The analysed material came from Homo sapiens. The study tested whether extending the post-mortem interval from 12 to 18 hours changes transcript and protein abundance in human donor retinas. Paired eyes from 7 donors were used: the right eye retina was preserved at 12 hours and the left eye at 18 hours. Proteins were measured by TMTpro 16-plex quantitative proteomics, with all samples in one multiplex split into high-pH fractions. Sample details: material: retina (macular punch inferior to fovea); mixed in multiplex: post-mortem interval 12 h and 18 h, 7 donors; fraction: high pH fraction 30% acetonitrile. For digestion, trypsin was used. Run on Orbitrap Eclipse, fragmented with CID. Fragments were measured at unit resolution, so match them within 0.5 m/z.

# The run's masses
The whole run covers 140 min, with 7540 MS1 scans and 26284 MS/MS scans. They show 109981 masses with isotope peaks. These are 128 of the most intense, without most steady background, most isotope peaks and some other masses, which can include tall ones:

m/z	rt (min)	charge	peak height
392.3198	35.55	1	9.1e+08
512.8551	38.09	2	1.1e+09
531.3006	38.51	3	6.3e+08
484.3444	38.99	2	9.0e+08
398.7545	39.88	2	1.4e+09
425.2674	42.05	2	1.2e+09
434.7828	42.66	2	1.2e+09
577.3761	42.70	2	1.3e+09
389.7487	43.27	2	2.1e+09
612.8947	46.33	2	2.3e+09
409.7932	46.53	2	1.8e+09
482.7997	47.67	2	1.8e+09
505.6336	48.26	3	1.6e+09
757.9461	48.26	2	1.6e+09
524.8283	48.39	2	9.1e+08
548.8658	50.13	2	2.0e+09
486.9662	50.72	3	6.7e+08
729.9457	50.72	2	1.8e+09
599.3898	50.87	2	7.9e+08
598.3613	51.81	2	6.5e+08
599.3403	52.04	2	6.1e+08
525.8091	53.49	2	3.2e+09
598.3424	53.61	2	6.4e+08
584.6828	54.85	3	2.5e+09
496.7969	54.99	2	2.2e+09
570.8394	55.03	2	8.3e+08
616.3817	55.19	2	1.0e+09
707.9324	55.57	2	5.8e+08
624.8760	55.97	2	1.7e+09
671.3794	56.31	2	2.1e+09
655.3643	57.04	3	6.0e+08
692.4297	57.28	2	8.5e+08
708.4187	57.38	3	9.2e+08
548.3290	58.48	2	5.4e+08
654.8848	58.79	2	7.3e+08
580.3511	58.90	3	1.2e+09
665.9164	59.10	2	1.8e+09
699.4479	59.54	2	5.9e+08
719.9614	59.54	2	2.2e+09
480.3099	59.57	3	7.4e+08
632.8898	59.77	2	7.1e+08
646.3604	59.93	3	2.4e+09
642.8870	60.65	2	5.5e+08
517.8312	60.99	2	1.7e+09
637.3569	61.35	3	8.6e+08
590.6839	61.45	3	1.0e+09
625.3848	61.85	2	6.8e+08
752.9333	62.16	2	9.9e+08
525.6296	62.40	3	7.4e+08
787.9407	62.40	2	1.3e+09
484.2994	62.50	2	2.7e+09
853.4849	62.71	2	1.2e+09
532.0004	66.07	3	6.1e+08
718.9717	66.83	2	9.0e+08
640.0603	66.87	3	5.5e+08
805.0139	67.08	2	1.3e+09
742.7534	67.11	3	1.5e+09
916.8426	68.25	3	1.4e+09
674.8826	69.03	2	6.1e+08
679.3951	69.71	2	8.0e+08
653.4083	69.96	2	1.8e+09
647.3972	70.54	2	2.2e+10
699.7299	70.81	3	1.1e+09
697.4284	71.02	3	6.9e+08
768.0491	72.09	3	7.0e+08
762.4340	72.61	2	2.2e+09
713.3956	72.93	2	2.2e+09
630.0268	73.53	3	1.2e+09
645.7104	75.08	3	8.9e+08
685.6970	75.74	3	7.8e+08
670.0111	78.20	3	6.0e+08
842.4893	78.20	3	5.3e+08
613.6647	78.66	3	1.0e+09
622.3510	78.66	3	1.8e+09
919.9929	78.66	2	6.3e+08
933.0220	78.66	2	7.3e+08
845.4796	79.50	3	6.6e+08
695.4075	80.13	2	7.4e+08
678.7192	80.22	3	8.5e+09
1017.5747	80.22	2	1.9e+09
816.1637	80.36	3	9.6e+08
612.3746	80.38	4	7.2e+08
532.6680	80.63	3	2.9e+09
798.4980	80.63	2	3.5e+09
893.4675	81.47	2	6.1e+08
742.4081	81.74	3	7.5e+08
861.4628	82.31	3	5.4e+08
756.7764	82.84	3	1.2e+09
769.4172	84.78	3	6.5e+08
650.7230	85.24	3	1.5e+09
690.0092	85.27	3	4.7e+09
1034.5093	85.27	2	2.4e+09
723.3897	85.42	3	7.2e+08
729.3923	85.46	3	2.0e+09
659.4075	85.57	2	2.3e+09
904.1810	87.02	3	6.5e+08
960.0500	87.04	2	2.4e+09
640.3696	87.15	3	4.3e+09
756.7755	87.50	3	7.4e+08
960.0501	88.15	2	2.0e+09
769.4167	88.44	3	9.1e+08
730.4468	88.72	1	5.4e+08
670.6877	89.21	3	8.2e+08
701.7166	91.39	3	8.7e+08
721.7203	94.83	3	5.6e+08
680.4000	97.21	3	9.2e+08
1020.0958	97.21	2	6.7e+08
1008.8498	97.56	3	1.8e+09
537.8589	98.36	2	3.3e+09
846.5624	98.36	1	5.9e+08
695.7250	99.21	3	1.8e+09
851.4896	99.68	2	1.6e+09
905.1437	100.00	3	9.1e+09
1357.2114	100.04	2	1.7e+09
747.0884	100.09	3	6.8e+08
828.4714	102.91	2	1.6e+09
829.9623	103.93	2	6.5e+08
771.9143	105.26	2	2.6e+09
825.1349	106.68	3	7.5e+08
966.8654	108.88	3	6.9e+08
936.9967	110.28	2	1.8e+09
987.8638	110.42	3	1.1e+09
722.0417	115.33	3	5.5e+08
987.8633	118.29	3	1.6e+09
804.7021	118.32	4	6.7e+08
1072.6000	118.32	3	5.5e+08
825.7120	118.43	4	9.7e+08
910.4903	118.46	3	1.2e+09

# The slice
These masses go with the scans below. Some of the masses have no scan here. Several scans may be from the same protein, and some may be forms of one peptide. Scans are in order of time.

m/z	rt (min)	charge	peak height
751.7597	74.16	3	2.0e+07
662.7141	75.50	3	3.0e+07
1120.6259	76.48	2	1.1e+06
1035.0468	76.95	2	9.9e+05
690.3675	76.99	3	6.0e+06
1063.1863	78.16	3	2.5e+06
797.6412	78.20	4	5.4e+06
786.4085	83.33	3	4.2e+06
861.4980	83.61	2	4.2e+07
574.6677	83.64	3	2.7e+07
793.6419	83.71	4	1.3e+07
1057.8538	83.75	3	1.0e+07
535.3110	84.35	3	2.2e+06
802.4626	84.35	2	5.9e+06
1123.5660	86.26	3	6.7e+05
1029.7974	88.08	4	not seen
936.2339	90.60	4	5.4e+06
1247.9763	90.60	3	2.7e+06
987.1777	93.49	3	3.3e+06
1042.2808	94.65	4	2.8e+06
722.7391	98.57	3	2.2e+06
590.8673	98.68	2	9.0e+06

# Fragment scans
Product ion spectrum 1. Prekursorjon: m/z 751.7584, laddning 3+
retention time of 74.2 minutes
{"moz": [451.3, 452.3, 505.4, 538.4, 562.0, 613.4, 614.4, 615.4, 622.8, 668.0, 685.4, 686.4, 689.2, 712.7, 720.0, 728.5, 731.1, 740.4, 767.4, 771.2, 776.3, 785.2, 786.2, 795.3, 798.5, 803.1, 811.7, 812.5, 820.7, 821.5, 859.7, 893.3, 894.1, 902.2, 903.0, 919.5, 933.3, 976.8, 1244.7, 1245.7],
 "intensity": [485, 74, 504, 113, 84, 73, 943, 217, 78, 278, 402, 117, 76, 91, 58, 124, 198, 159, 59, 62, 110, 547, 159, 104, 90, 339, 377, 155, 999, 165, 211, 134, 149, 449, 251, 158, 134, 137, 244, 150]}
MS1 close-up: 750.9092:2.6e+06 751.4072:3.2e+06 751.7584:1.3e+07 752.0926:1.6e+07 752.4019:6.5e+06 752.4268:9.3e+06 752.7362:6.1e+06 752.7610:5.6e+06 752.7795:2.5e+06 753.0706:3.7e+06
Shortlist: {"TSLSFLNRPDLPNLAYK(+304.21)": "99%"}
From: Palmitoyl-protein thioesterase ABHD10, mitochondrial (ABHD10, Q9NUJ1)
Assignments: y1 451.3 | y1 M+1 452.3 | y6++ 505.4 | y7++ 562.0 | y2 614.4 | y2 M+1 615.4 | b11++ 622.8 | y9++ 668.0 | y3 685.4 | y3 M+1 686.4 | y15+++ 689.2 | b13++ 728.5 | b14++ 785.2 | y4 798.5 | y11++ 803.1 | b15++ 820.7 | y12++ 859.7 | b16++ 902.2 | b8 919.5 | y13++ 933.3 | y14++ 976.8 | b11 1244.7 | b11 M+1 1245.7

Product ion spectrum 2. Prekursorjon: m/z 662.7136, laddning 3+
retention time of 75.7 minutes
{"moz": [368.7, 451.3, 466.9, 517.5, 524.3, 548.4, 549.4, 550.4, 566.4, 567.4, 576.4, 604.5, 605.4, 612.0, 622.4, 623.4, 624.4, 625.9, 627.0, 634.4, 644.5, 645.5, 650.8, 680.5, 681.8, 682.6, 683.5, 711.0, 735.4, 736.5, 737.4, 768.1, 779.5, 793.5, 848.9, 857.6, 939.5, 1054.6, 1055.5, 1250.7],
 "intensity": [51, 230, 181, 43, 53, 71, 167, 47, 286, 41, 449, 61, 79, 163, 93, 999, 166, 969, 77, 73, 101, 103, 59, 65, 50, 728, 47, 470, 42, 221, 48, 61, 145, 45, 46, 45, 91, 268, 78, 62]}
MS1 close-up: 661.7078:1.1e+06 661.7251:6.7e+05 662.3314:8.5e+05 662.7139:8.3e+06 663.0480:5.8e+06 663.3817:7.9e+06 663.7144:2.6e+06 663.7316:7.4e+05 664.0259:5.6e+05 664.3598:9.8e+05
Shortlist: {"(+304.21)-LVYVC(+57.02)DPVLGDK(+304.21)": "99%"}
From: Pyridoxal kinase (PDXK, O00764)
Assignments: y4++ 368.7 | y1 451.3 | y6++ 466.9 | b2 517.5 | y7++ 524.3 | y2-H2O 548.4 | y2-NH3 549.4 | y2-NH3 M+1 550.4 | y2 566.4 | b7++ 576.4 | y8++ 604.5 | y3-H2O 605.4 | y3 623.4 | y3 M+1 624.4 | b8++ 625.9 | b3 680.5 | b9++ 682.6 | b10++ 711.0 | y10++ 735.4 | y4 736.5 | y4 M+1 737.4 | b4 779.5 | b5 939.5 | b6 1054.6 | b6 M+1 1055.5 | b8 1250.7

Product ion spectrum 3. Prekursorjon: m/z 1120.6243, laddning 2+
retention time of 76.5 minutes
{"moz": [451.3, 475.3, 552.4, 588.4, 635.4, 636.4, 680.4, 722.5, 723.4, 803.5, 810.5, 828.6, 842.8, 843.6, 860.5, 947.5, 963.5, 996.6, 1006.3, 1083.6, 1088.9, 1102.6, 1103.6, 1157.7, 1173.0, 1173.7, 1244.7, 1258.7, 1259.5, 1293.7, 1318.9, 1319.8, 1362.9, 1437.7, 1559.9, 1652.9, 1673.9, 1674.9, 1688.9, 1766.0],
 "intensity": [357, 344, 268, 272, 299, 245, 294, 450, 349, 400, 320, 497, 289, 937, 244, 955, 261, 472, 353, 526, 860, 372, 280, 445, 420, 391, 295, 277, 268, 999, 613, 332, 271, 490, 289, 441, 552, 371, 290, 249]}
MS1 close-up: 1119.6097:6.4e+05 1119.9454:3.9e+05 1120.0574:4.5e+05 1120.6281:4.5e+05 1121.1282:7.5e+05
Shortlist: {"(+304.21)-GLLSQGSPLSWEETK(+304.21)": "99%"}
From: Glutamate--cysteine ligase catalytic subunit (GCLC, P48506)
Assignments: y1 451.3 | b2 475.3 | y2 552.4 | b3 588.4 | b5 803.5 | y4 810.5 | b6 860.5 | b7 947.5 | y5 996.6 | y6 1083.6 | b9 1157.7 | b10 1244.7 | y8 1293.7 | y10 1437.7 | b12 1559.9 | y12 1652.9 | b13 1688.9 | y13 1766.0

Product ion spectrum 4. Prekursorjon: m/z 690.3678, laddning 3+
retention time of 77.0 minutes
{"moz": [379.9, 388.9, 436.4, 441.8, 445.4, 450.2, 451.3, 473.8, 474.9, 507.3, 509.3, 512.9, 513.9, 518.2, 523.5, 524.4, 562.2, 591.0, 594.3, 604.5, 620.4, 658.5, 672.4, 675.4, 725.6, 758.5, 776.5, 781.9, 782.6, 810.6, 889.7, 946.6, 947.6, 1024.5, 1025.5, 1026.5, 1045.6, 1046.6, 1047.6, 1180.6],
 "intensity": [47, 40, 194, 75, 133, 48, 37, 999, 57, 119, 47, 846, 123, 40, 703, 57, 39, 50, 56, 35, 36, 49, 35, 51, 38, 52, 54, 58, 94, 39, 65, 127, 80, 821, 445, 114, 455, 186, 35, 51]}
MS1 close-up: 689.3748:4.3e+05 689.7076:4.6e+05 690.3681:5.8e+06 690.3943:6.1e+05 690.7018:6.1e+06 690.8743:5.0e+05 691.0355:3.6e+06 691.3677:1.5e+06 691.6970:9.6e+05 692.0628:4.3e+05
Shortlist: {"(+304.21)-AAVETLGVPC(+57.02)FLGGM(+15.99)AR": "99%"}
From: 2-hydroxyacyl-CoA lyase 2 (ILVBL, A1L0T0)
Assignments: b6++ 445.4 | y4 450.2 | b7++ 473.8 | y5 507.3 | y9++ 512.9 | b8++ 523.5 | y10++ 562.2 | y11++ 591.0 | y6 620.4 | b4 675.4 | b11++ 725.6 | b5-H2O 758.5 | b5 776.5 | b12++ 781.9 | b13++ 810.6 | b6 889.7 | b7 946.6 | b7 M+1 947.6 | y9 1024.5 | y9 M+1 1025.5 | b8 1045.6 | b8 M+1 1046.6 | y11 1180.6

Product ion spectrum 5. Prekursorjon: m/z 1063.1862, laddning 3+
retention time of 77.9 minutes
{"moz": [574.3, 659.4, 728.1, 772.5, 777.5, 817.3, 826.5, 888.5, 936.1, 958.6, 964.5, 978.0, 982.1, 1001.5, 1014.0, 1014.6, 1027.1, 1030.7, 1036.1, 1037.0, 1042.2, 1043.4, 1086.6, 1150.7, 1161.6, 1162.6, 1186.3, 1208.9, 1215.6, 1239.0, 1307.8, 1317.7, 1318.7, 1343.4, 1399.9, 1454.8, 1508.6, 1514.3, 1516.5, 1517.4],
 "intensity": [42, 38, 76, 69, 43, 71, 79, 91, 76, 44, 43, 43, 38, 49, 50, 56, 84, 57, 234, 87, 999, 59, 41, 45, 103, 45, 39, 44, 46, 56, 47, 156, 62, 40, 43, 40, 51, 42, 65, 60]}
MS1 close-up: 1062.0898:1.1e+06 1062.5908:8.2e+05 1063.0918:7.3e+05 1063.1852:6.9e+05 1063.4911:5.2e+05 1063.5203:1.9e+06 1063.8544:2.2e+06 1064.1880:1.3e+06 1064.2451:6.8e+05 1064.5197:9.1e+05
Shortlist: {"(+304.21)-PAWLWGAEM(+15.99)GANEHGVC(+57.02)IANEAINTR": "99%"}
From: Secernin-1 (SCRN1, Q12765)
Assignments: y5 574.3 | y13++ 728.1 | b4 772.5 | y7 817.3 | y8 888.5 | b14++ 936.1 | b5 958.6 | b15++ 964.5 | y18-H2O++ 978.0 | y9 1001.5 | b16++ 1014.0 | y19-H2O++ 1042.2 | b7 1086.6 | b18++ 1150.7 | y10 1161.6 | y10 M+1 1162.6 | b19++ 1186.3 | b8 1215.6 | b21++ 1307.8 | y12 1317.7 | y12 M+1 1318.7 | b23++ 1399.9 | y13 1454.8

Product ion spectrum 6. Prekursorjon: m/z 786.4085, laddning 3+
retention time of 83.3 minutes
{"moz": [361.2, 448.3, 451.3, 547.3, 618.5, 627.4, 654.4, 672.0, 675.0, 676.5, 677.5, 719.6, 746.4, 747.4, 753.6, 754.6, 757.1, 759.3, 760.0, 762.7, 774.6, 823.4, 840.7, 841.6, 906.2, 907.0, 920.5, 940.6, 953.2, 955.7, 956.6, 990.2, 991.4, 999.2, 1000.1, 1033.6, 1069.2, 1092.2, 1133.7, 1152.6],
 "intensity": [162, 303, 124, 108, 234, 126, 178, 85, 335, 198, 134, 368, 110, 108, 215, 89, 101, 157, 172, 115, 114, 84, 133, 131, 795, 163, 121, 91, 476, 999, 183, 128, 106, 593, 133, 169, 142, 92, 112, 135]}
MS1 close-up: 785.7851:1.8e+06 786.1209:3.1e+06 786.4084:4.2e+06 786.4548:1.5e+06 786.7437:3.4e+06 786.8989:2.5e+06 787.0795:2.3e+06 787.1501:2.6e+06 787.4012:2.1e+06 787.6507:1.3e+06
Shortlist: {"(+304.21)-LGNDFMGITLASSQAVSN(+0.98)AR": "75%"}
From: Glyoxalase domain-containing protein 4 (GLOD4, Q9HC38), if the peptide is right
Assignments: y3 361.2 | y4 448.3 | y5 547.3 | y6 618.5 | b10-H2O++ 675.0 | a4 676.5 | b11++ 719.6 | y7 746.4 | b15++ 906.2 | y9 920.5 | b16++ 955.7 | b17-H2O++ 990.2 | b17++ 999.2 | b19++ 1092.2 | b8 1152.6

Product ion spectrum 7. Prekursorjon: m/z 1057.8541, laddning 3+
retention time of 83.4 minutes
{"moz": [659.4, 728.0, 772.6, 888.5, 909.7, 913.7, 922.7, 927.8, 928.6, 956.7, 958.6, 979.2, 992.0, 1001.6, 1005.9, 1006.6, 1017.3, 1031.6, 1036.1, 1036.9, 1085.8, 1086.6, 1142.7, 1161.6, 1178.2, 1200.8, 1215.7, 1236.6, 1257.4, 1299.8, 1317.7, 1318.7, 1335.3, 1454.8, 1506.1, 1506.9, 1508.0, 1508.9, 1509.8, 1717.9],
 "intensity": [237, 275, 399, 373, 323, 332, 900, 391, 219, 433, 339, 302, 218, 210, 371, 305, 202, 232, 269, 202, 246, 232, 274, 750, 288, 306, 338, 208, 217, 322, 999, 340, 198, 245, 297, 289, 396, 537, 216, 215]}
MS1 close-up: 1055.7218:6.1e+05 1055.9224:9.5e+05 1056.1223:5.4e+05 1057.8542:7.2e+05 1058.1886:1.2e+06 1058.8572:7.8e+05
Compared with scan 5, the neutral mass is about 16.00 Da lighter. Shared peaks include scan 5's b5, b8, y8, y9, y10, y12, y13 and y13++. Moved by the same mass, divided by the ion's charge: that scan's b14++ to 927.8, b15++ to 956.7, b16++ to 1005.9, b18++ to 1142.7, b19++ to 1178.2.
Shortlist: {"(+304.21)-PAWLWGAEMGANEHGVC(+57.02)IANEAINTR": "99%"}
From: Secernin-1 (SCRN1, Q12765)
Assignments: b3 659.4 | y13++ 728.0 | b4 772.6 | y8 888.5 | y17++ 913.7 | b14++ 927.8 | b15++ 956.7 | b5 958.6 | y18++ 979.2 | y9 1001.6 | b16++ 1005.9 | b17++ 1085.8 | b18++ 1142.7 | y10 1161.6 | b19++ 1178.2 | y22++ 1200.8 | b8 1215.7 | y23++ 1257.4 | b21++ 1299.8 | y12 1317.7 | y12 M+1 1318.7 | b22++ 1335.3 | y13 1454.8 | b13 1717.9

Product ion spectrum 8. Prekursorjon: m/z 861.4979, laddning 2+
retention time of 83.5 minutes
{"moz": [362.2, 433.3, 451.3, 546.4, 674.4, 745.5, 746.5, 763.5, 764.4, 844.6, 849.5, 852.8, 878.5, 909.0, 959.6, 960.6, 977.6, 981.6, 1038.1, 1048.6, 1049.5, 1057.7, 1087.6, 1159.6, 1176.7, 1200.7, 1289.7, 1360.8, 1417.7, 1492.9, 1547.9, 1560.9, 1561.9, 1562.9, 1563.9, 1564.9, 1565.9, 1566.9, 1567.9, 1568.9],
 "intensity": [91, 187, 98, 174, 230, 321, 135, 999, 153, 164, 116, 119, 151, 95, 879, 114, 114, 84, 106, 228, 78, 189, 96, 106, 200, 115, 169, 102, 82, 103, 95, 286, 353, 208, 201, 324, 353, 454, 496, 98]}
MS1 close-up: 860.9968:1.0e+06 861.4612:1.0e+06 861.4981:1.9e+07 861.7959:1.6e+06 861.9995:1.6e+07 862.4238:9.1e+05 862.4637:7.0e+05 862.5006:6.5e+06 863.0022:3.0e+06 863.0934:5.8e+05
Shortlist: {"(+304.21)-GALQAVDQLSLFR": "99%"}
From: 2-hydroxyacyl-CoA lyase 2 (ILVBL, A1L0T0)
Assignments: b1 362.2 | b2 433.3 | b3 546.4 | b4 674.4 | b5 745.5 | y6 763.5 | y6 M+1 764.4 | b6 844.6 | parent-H2O++ 852.8 | y7 878.5 | b7 959.6 | b7 M+1 960.6 | y8 977.6 | y9 1048.6 | y9 M+1 1049.5 | b8 1087.6 | y10-NH3 1159.6 | y10 1176.7 | b9 1200.7 | y11 1289.7 | y12 1360.8 | b12 1547.9

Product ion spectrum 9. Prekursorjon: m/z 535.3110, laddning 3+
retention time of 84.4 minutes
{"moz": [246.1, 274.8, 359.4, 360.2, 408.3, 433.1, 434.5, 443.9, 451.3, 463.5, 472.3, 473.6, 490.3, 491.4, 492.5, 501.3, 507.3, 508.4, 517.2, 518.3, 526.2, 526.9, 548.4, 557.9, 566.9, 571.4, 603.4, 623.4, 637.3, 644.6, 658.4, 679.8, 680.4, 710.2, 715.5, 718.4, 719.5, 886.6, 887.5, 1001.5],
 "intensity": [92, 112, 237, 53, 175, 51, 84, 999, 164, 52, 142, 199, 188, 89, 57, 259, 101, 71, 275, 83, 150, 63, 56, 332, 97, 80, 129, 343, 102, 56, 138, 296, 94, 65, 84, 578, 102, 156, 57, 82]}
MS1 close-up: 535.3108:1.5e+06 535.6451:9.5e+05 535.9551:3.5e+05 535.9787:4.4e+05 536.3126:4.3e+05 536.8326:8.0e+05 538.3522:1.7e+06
Shortlist: {"(+304.21)-NALDPMSVLLAR": "99%"}
From: Lysosomal Pro-X carboxypeptidase (PRCP, P42785)
Assignments: y2 246.1 | y3 359.4 | y3 M+1 360.2 | b5++ 408.3 | y8++ 443.9 | y4 472.3 | b2 490.3 | y9++ 501.3 | b7++ 517.2 | y10++ 557.9 | b8++ 566.9 | y5 571.4 | b3 603.4 | b9++ 623.4 | y6 658.4 | b10++ 679.8 | b11++ 715.5 | b4 718.4 | b4 M+1 719.5 | y8 886.6 | y8 M+1 887.5 | y9 1001.5

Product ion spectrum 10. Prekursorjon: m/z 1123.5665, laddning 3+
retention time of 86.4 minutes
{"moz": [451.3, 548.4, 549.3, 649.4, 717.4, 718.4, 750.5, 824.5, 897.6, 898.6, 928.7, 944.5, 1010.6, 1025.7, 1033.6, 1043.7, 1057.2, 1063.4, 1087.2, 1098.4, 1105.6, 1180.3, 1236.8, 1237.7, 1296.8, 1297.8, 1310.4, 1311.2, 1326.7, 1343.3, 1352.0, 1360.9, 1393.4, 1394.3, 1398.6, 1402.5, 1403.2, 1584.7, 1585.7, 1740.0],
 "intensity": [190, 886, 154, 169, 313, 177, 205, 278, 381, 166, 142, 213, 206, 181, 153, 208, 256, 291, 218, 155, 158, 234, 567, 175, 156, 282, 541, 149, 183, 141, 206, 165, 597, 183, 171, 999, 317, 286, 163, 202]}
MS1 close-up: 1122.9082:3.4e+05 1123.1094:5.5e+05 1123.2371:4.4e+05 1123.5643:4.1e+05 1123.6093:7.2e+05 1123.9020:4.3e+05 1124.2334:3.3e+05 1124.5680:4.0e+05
Shortlist: {"(+304.21)-FC(+57.02)IQAC(+57.02)NEAGEGPLSQEYIFTTPK(+304.21)": "90%"}
From: Fibronectin type-III domain-containing protein 3A (FNDC3A, Q9Y2H6)
Assignments: y1 451.3 | y2 548.4 | y2 M+1 549.3 | y3 649.4 | y4 750.5 | y5 897.6 | y5 M+1 898.6 | y6 1010.6 | b17++ 1098.4 | b18++ 1180.3 | b19++ 1236.8 | b20++ 1310.4 | b21++ 1360.9 | b9 1398.6 | b22-H2O++ 1402.5 | b11 1584.7 | b11 M+1 1585.7

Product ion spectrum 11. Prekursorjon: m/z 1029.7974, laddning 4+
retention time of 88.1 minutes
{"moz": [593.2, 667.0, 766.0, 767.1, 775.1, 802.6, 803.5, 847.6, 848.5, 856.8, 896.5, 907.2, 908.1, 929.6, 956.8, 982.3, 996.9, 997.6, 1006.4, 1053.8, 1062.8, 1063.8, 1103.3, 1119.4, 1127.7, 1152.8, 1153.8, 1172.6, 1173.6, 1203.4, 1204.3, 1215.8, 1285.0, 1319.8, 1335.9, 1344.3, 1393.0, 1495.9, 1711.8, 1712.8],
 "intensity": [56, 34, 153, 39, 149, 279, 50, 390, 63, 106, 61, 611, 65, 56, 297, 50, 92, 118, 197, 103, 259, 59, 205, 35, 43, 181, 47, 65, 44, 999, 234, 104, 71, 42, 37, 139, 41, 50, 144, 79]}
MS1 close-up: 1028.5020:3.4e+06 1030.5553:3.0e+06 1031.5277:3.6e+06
Shortlist: {"(+304.21)-INSNYEFC(+57.02)DTYPAIIVVPTSVK(+304.21)DDDLSK(+304.21)": "90%"}
From: Phosphatidylinositol-3-phosphate phosphatase MTMR1 (MTMR1, Q13613)
Assignments: b10++ 775.1 | y17+++ 802.6 | b11-H2O++ 847.6 | y18+++ or b11++ 856.8 | b5 896.5 | y11++ 907.2 | y12++ 956.8 | y21+++ 982.3 | b14++ 996.9 | y13++ 1006.4 | b15++ or y14-H2O++ 1053.8 | y14++ 1062.8 | b16++ 1103.3 | y15++ 1119.4 | b17++ 1152.8 | b7 1172.6 | b7 M+1 1173.6 | y17++ 1203.4 | y18++ 1285.0 | y20++ 1393.0 | b11 1711.8 | b11 M+1 1712.8

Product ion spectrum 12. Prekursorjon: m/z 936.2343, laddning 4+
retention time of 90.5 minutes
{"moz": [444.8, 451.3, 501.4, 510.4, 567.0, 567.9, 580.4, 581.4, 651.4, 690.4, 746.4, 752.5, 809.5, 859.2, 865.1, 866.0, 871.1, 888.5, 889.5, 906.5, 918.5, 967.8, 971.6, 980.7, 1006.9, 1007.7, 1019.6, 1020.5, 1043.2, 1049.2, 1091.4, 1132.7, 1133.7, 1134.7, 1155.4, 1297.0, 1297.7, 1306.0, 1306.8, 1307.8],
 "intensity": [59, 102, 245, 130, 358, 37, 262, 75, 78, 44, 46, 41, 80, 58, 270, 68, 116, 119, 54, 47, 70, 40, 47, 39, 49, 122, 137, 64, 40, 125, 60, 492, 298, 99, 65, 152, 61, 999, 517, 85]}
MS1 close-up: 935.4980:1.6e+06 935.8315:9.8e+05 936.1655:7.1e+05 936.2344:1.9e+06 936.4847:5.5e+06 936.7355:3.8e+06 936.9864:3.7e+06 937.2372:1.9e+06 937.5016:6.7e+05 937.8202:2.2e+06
Shortlist: {"(+304.21)-LGGSAESLIPGFQSTQGDAFATTSFSAGTAEK(+304.21)": "90%"}
From: AP2-associated protein kinase 1 (AAK1, Q2M2I8)
Assignments: y1 451.3 | b8++ 510.4 | b9++ 567.0 | y2 580.4 | y2 M+1 581.4 | y3 651.4 | b5 690.4 | y4 752.5 | y5 809.5 | b7-H2O 888.5 | b7-H2O M+1 889.5 | b7 906.5 | b8 1019.6 | b8 M+1 1020.5 | b9 1132.7 | b9 M+1 1133.7 | y20++ 1155.4 | y23++ 1306.0

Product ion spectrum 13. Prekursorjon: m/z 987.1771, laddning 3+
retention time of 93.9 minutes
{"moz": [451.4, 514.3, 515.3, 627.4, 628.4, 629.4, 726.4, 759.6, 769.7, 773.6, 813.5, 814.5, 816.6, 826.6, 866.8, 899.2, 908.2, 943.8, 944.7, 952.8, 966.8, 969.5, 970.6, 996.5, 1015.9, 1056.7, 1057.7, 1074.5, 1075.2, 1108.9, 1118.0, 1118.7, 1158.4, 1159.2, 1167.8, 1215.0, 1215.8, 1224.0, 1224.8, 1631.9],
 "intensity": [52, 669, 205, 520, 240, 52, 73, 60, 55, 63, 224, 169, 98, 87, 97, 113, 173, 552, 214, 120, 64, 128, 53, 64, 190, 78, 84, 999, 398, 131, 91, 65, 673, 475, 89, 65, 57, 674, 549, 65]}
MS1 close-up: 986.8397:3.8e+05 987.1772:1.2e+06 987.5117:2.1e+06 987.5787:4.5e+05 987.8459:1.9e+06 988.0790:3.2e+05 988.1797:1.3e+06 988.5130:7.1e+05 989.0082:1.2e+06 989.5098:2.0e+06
Shortlist: {"(+304.21)-ASGVC(+57.02)IDSEFFLTTASGVSVLPQNR": "90%"}
From: Secernin-1 (SCRN1, Q12765)
Assignments: y4 514.3 | y4 M+1 515.3 | y5 627.4 | y5 M+1 628.4 | y6 726.4 | b11++ 759.6 | y7 813.5 | b13++ 866.8 | b14-H2O++ 908.2 | b15-H2O++ 943.8 | b15++ 952.8 | y9 969.5 | y9 M+1 970.6 | b17-H2O++ or b17-NH3++ 1015.9 | y10 1056.7 | b18++ 1074.5 | b19++ 1118.0 | b20-H2O++ 1158.4 | b21++ 1224.0

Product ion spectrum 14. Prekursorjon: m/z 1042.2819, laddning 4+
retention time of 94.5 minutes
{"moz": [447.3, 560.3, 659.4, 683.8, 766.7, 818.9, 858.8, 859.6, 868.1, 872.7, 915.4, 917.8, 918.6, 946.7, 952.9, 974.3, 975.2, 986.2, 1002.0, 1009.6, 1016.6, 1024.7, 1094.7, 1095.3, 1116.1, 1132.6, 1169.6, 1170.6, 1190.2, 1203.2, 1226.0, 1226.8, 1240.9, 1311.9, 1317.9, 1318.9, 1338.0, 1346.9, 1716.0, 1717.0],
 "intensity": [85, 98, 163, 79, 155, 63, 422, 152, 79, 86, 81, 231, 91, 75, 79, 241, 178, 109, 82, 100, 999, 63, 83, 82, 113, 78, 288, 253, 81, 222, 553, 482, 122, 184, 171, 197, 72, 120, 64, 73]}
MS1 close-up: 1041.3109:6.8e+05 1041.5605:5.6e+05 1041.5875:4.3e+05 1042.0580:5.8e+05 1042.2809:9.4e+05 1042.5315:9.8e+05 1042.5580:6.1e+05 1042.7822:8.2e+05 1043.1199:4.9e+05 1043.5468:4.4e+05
Shortlist: {"(+304.21)-VMDM(+15.99)LHSMGPDTVVITSSDLPSPQGSNYLIVLGSQR with an M+1 precursor": "35%", "(+304.21)-VM(+15.99)DMLHSMGPDTVVITSSDLPSPQGSNYLIVLGSQR with an M+1 precursor": "30%", "(+304.21)-VMDMLHSM(+15.99)GPDTVVITSSDLPSPQGSNYLIVLGSQR with an M+1 precursor": "25%"}
From: Pyridoxal kinase (PDXK, O00764)
Assignments for the first candidate: y4 447.3 | y5 560.3 | y6 659.4 | y14++ 766.7 | b12++ 818.9 | y16++ or b13-H2O++ 858.8 | b13++ 868.1 | y17++ 915.4 | b14++ 917.8 | b15++ 974.3 | b16++ 1024.7 | b20++ 1226.0 | b22++ 1317.9 | y16 1716.0 | b13-H2O 1717.0

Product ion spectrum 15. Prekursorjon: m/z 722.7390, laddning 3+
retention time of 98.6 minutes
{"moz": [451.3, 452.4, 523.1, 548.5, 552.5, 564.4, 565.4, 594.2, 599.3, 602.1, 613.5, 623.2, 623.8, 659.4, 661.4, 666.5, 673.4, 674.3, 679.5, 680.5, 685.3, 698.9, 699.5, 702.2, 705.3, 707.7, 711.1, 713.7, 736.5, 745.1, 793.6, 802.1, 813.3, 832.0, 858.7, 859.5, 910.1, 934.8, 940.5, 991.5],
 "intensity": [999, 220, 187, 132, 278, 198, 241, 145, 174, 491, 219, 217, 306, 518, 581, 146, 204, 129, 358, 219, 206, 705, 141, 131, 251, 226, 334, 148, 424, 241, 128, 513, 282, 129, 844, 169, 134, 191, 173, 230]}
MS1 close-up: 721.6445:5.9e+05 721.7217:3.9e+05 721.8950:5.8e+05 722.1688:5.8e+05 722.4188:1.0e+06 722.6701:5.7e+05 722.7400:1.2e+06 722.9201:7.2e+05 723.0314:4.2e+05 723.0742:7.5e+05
Shortlist: {"(+304.21)-YMVLEYVDLGDLK(+304.21)": "99%"}
From: Inactive tyrosine-protein kinase 7 (PTK7, Q13308)
Assignments: y1 451.3 | y1 M+1 452.4 | b6++ 552.5 | y2 564.4 | b2 599.3 | b7++ 602.1 | b8++ 659.4 | y3 679.5 | y4 736.5 | b11++ 802.1 | b12++ 858.7 | b5 940.5

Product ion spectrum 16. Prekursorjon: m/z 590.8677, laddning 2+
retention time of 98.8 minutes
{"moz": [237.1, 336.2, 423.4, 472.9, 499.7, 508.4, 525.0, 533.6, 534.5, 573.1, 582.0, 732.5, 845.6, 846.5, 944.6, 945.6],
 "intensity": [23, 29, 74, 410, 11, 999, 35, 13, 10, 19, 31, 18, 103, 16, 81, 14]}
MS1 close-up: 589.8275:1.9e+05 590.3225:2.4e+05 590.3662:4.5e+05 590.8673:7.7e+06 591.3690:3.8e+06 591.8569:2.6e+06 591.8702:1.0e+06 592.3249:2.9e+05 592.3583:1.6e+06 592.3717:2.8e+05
Shortlist: {"(+304.21)-LGGSLIVAF": "90%"}
From: Destrin (DSTN, P60981)
Assignments: y2 237.1 | y3 336.2 | parent-H2O++ 582.0 | b5 732.5 | b6 845.6 | b6 M+1 846.5 | b7 944.6 | b7 M+1 945.6

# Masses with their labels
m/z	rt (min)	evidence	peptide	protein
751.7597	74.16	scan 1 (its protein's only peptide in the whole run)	TSLSFLNRPDLPNLAYK(+304.21)	ABHD10 (rests on one peptide)
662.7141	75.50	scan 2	(+304.21)-LVYVC(+57.02)DPVLGDK(+304.21)	PDXK
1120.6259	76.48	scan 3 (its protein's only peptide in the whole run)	(+304.21)-GLLSQGSPLSWEETK(+304.21)	GCLC (rests on one peptide)
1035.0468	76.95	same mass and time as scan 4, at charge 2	(+304.21)-AAVETLGVPC(+57.02)FLGGM(+15.99)AR	ILVBL
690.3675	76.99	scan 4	(+304.21)-AAVETLGVPC(+57.02)FLGGM(+15.99)AR	ILVBL
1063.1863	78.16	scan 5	(+304.21)-PAWLWGAEM(+15.99)GANEHGVC(+57.02)IANEAINTR	SCRN1
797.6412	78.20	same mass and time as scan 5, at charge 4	(+304.21)-PAWLWGAEM(+15.99)GANEHGVC(+57.02)IANEAINTR	SCRN1
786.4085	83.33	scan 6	(+304.21)-LGNDFMGITLASSQAVSN(+0.98)AR (uncertain)	GLOD4, if the peptide is right
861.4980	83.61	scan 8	(+304.21)-GALQAVDQLSLFR	ILVBL
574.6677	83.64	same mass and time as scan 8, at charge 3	(+304.21)-GALQAVDQLSLFR	ILVBL
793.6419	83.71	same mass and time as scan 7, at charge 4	(+304.21)-PAWLWGAEMGANEHGVC(+57.02)IANEAINTR	SCRN1
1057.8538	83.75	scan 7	(+304.21)-PAWLWGAEMGANEHGVC(+57.02)IANEAINTR	SCRN1
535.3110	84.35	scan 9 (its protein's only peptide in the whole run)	(+304.21)-NALDPMSVLLAR	PRCP (rests on one peptide)
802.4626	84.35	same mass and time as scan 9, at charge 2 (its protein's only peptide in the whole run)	(+304.21)-NALDPMSVLLAR	PRCP (rests on one peptide)
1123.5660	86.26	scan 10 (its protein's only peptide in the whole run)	(+304.21)-FC(+57.02)IQAC(+57.02)NEAGEGPLSQEYIFTTPK(+304.21)	FNDC3A (rests on one peptide)
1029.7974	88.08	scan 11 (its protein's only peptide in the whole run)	(+304.21)-INSNYEFC(+57.02)DTYPAIIVVPTSVK(+304.21)DDDLSK(+304.21)	MTMR1 (rests on one peptide)
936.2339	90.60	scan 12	(+304.21)-LGGSAESLIPGFQSTQGDAFATTSFSAGTAEK(+304.21)	AAK1
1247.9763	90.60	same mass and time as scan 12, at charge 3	(+304.21)-LGGSAESLIPGFQSTQGDAFATTSFSAGTAEK(+304.21)	AAK1
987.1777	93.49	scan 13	(+304.21)-ASGVC(+57.02)IDSEFFLTTASGVSVLPQNR	SCRN1
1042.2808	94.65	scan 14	(+304.21)-VMDM(+15.99)LHSMGPDTVVITSSDLPSPQGSNYLIVLGSQR with an M+1 precursor (site uncertain)	PDXK
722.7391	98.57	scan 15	(+304.21)-YMVLEYVDLGDLK(+304.21)	PTK7
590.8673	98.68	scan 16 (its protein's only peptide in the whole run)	(+304.21)-LGGSLIVAF	DSTN (rests on one peptide)

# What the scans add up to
- Scans 2 and 14: 2 peptides of Pyridoxal kinase (PDXK, O00764). These scans cover residues 108-119 and 171-206 of its 312 residues.
- Scans 4 and 8: 2 peptides of 2-hydroxyacyl-CoA lyase 2 (ILVBL, A1L0T0). These scans cover residues 158-170 and 306-322 of its 632 residues.
- Scans 5, 7 and 13: 2 peptides of Secernin-1 (SCRN1, Q12765). These scans cover residues 73-98 and 262-286 of its 414 residues.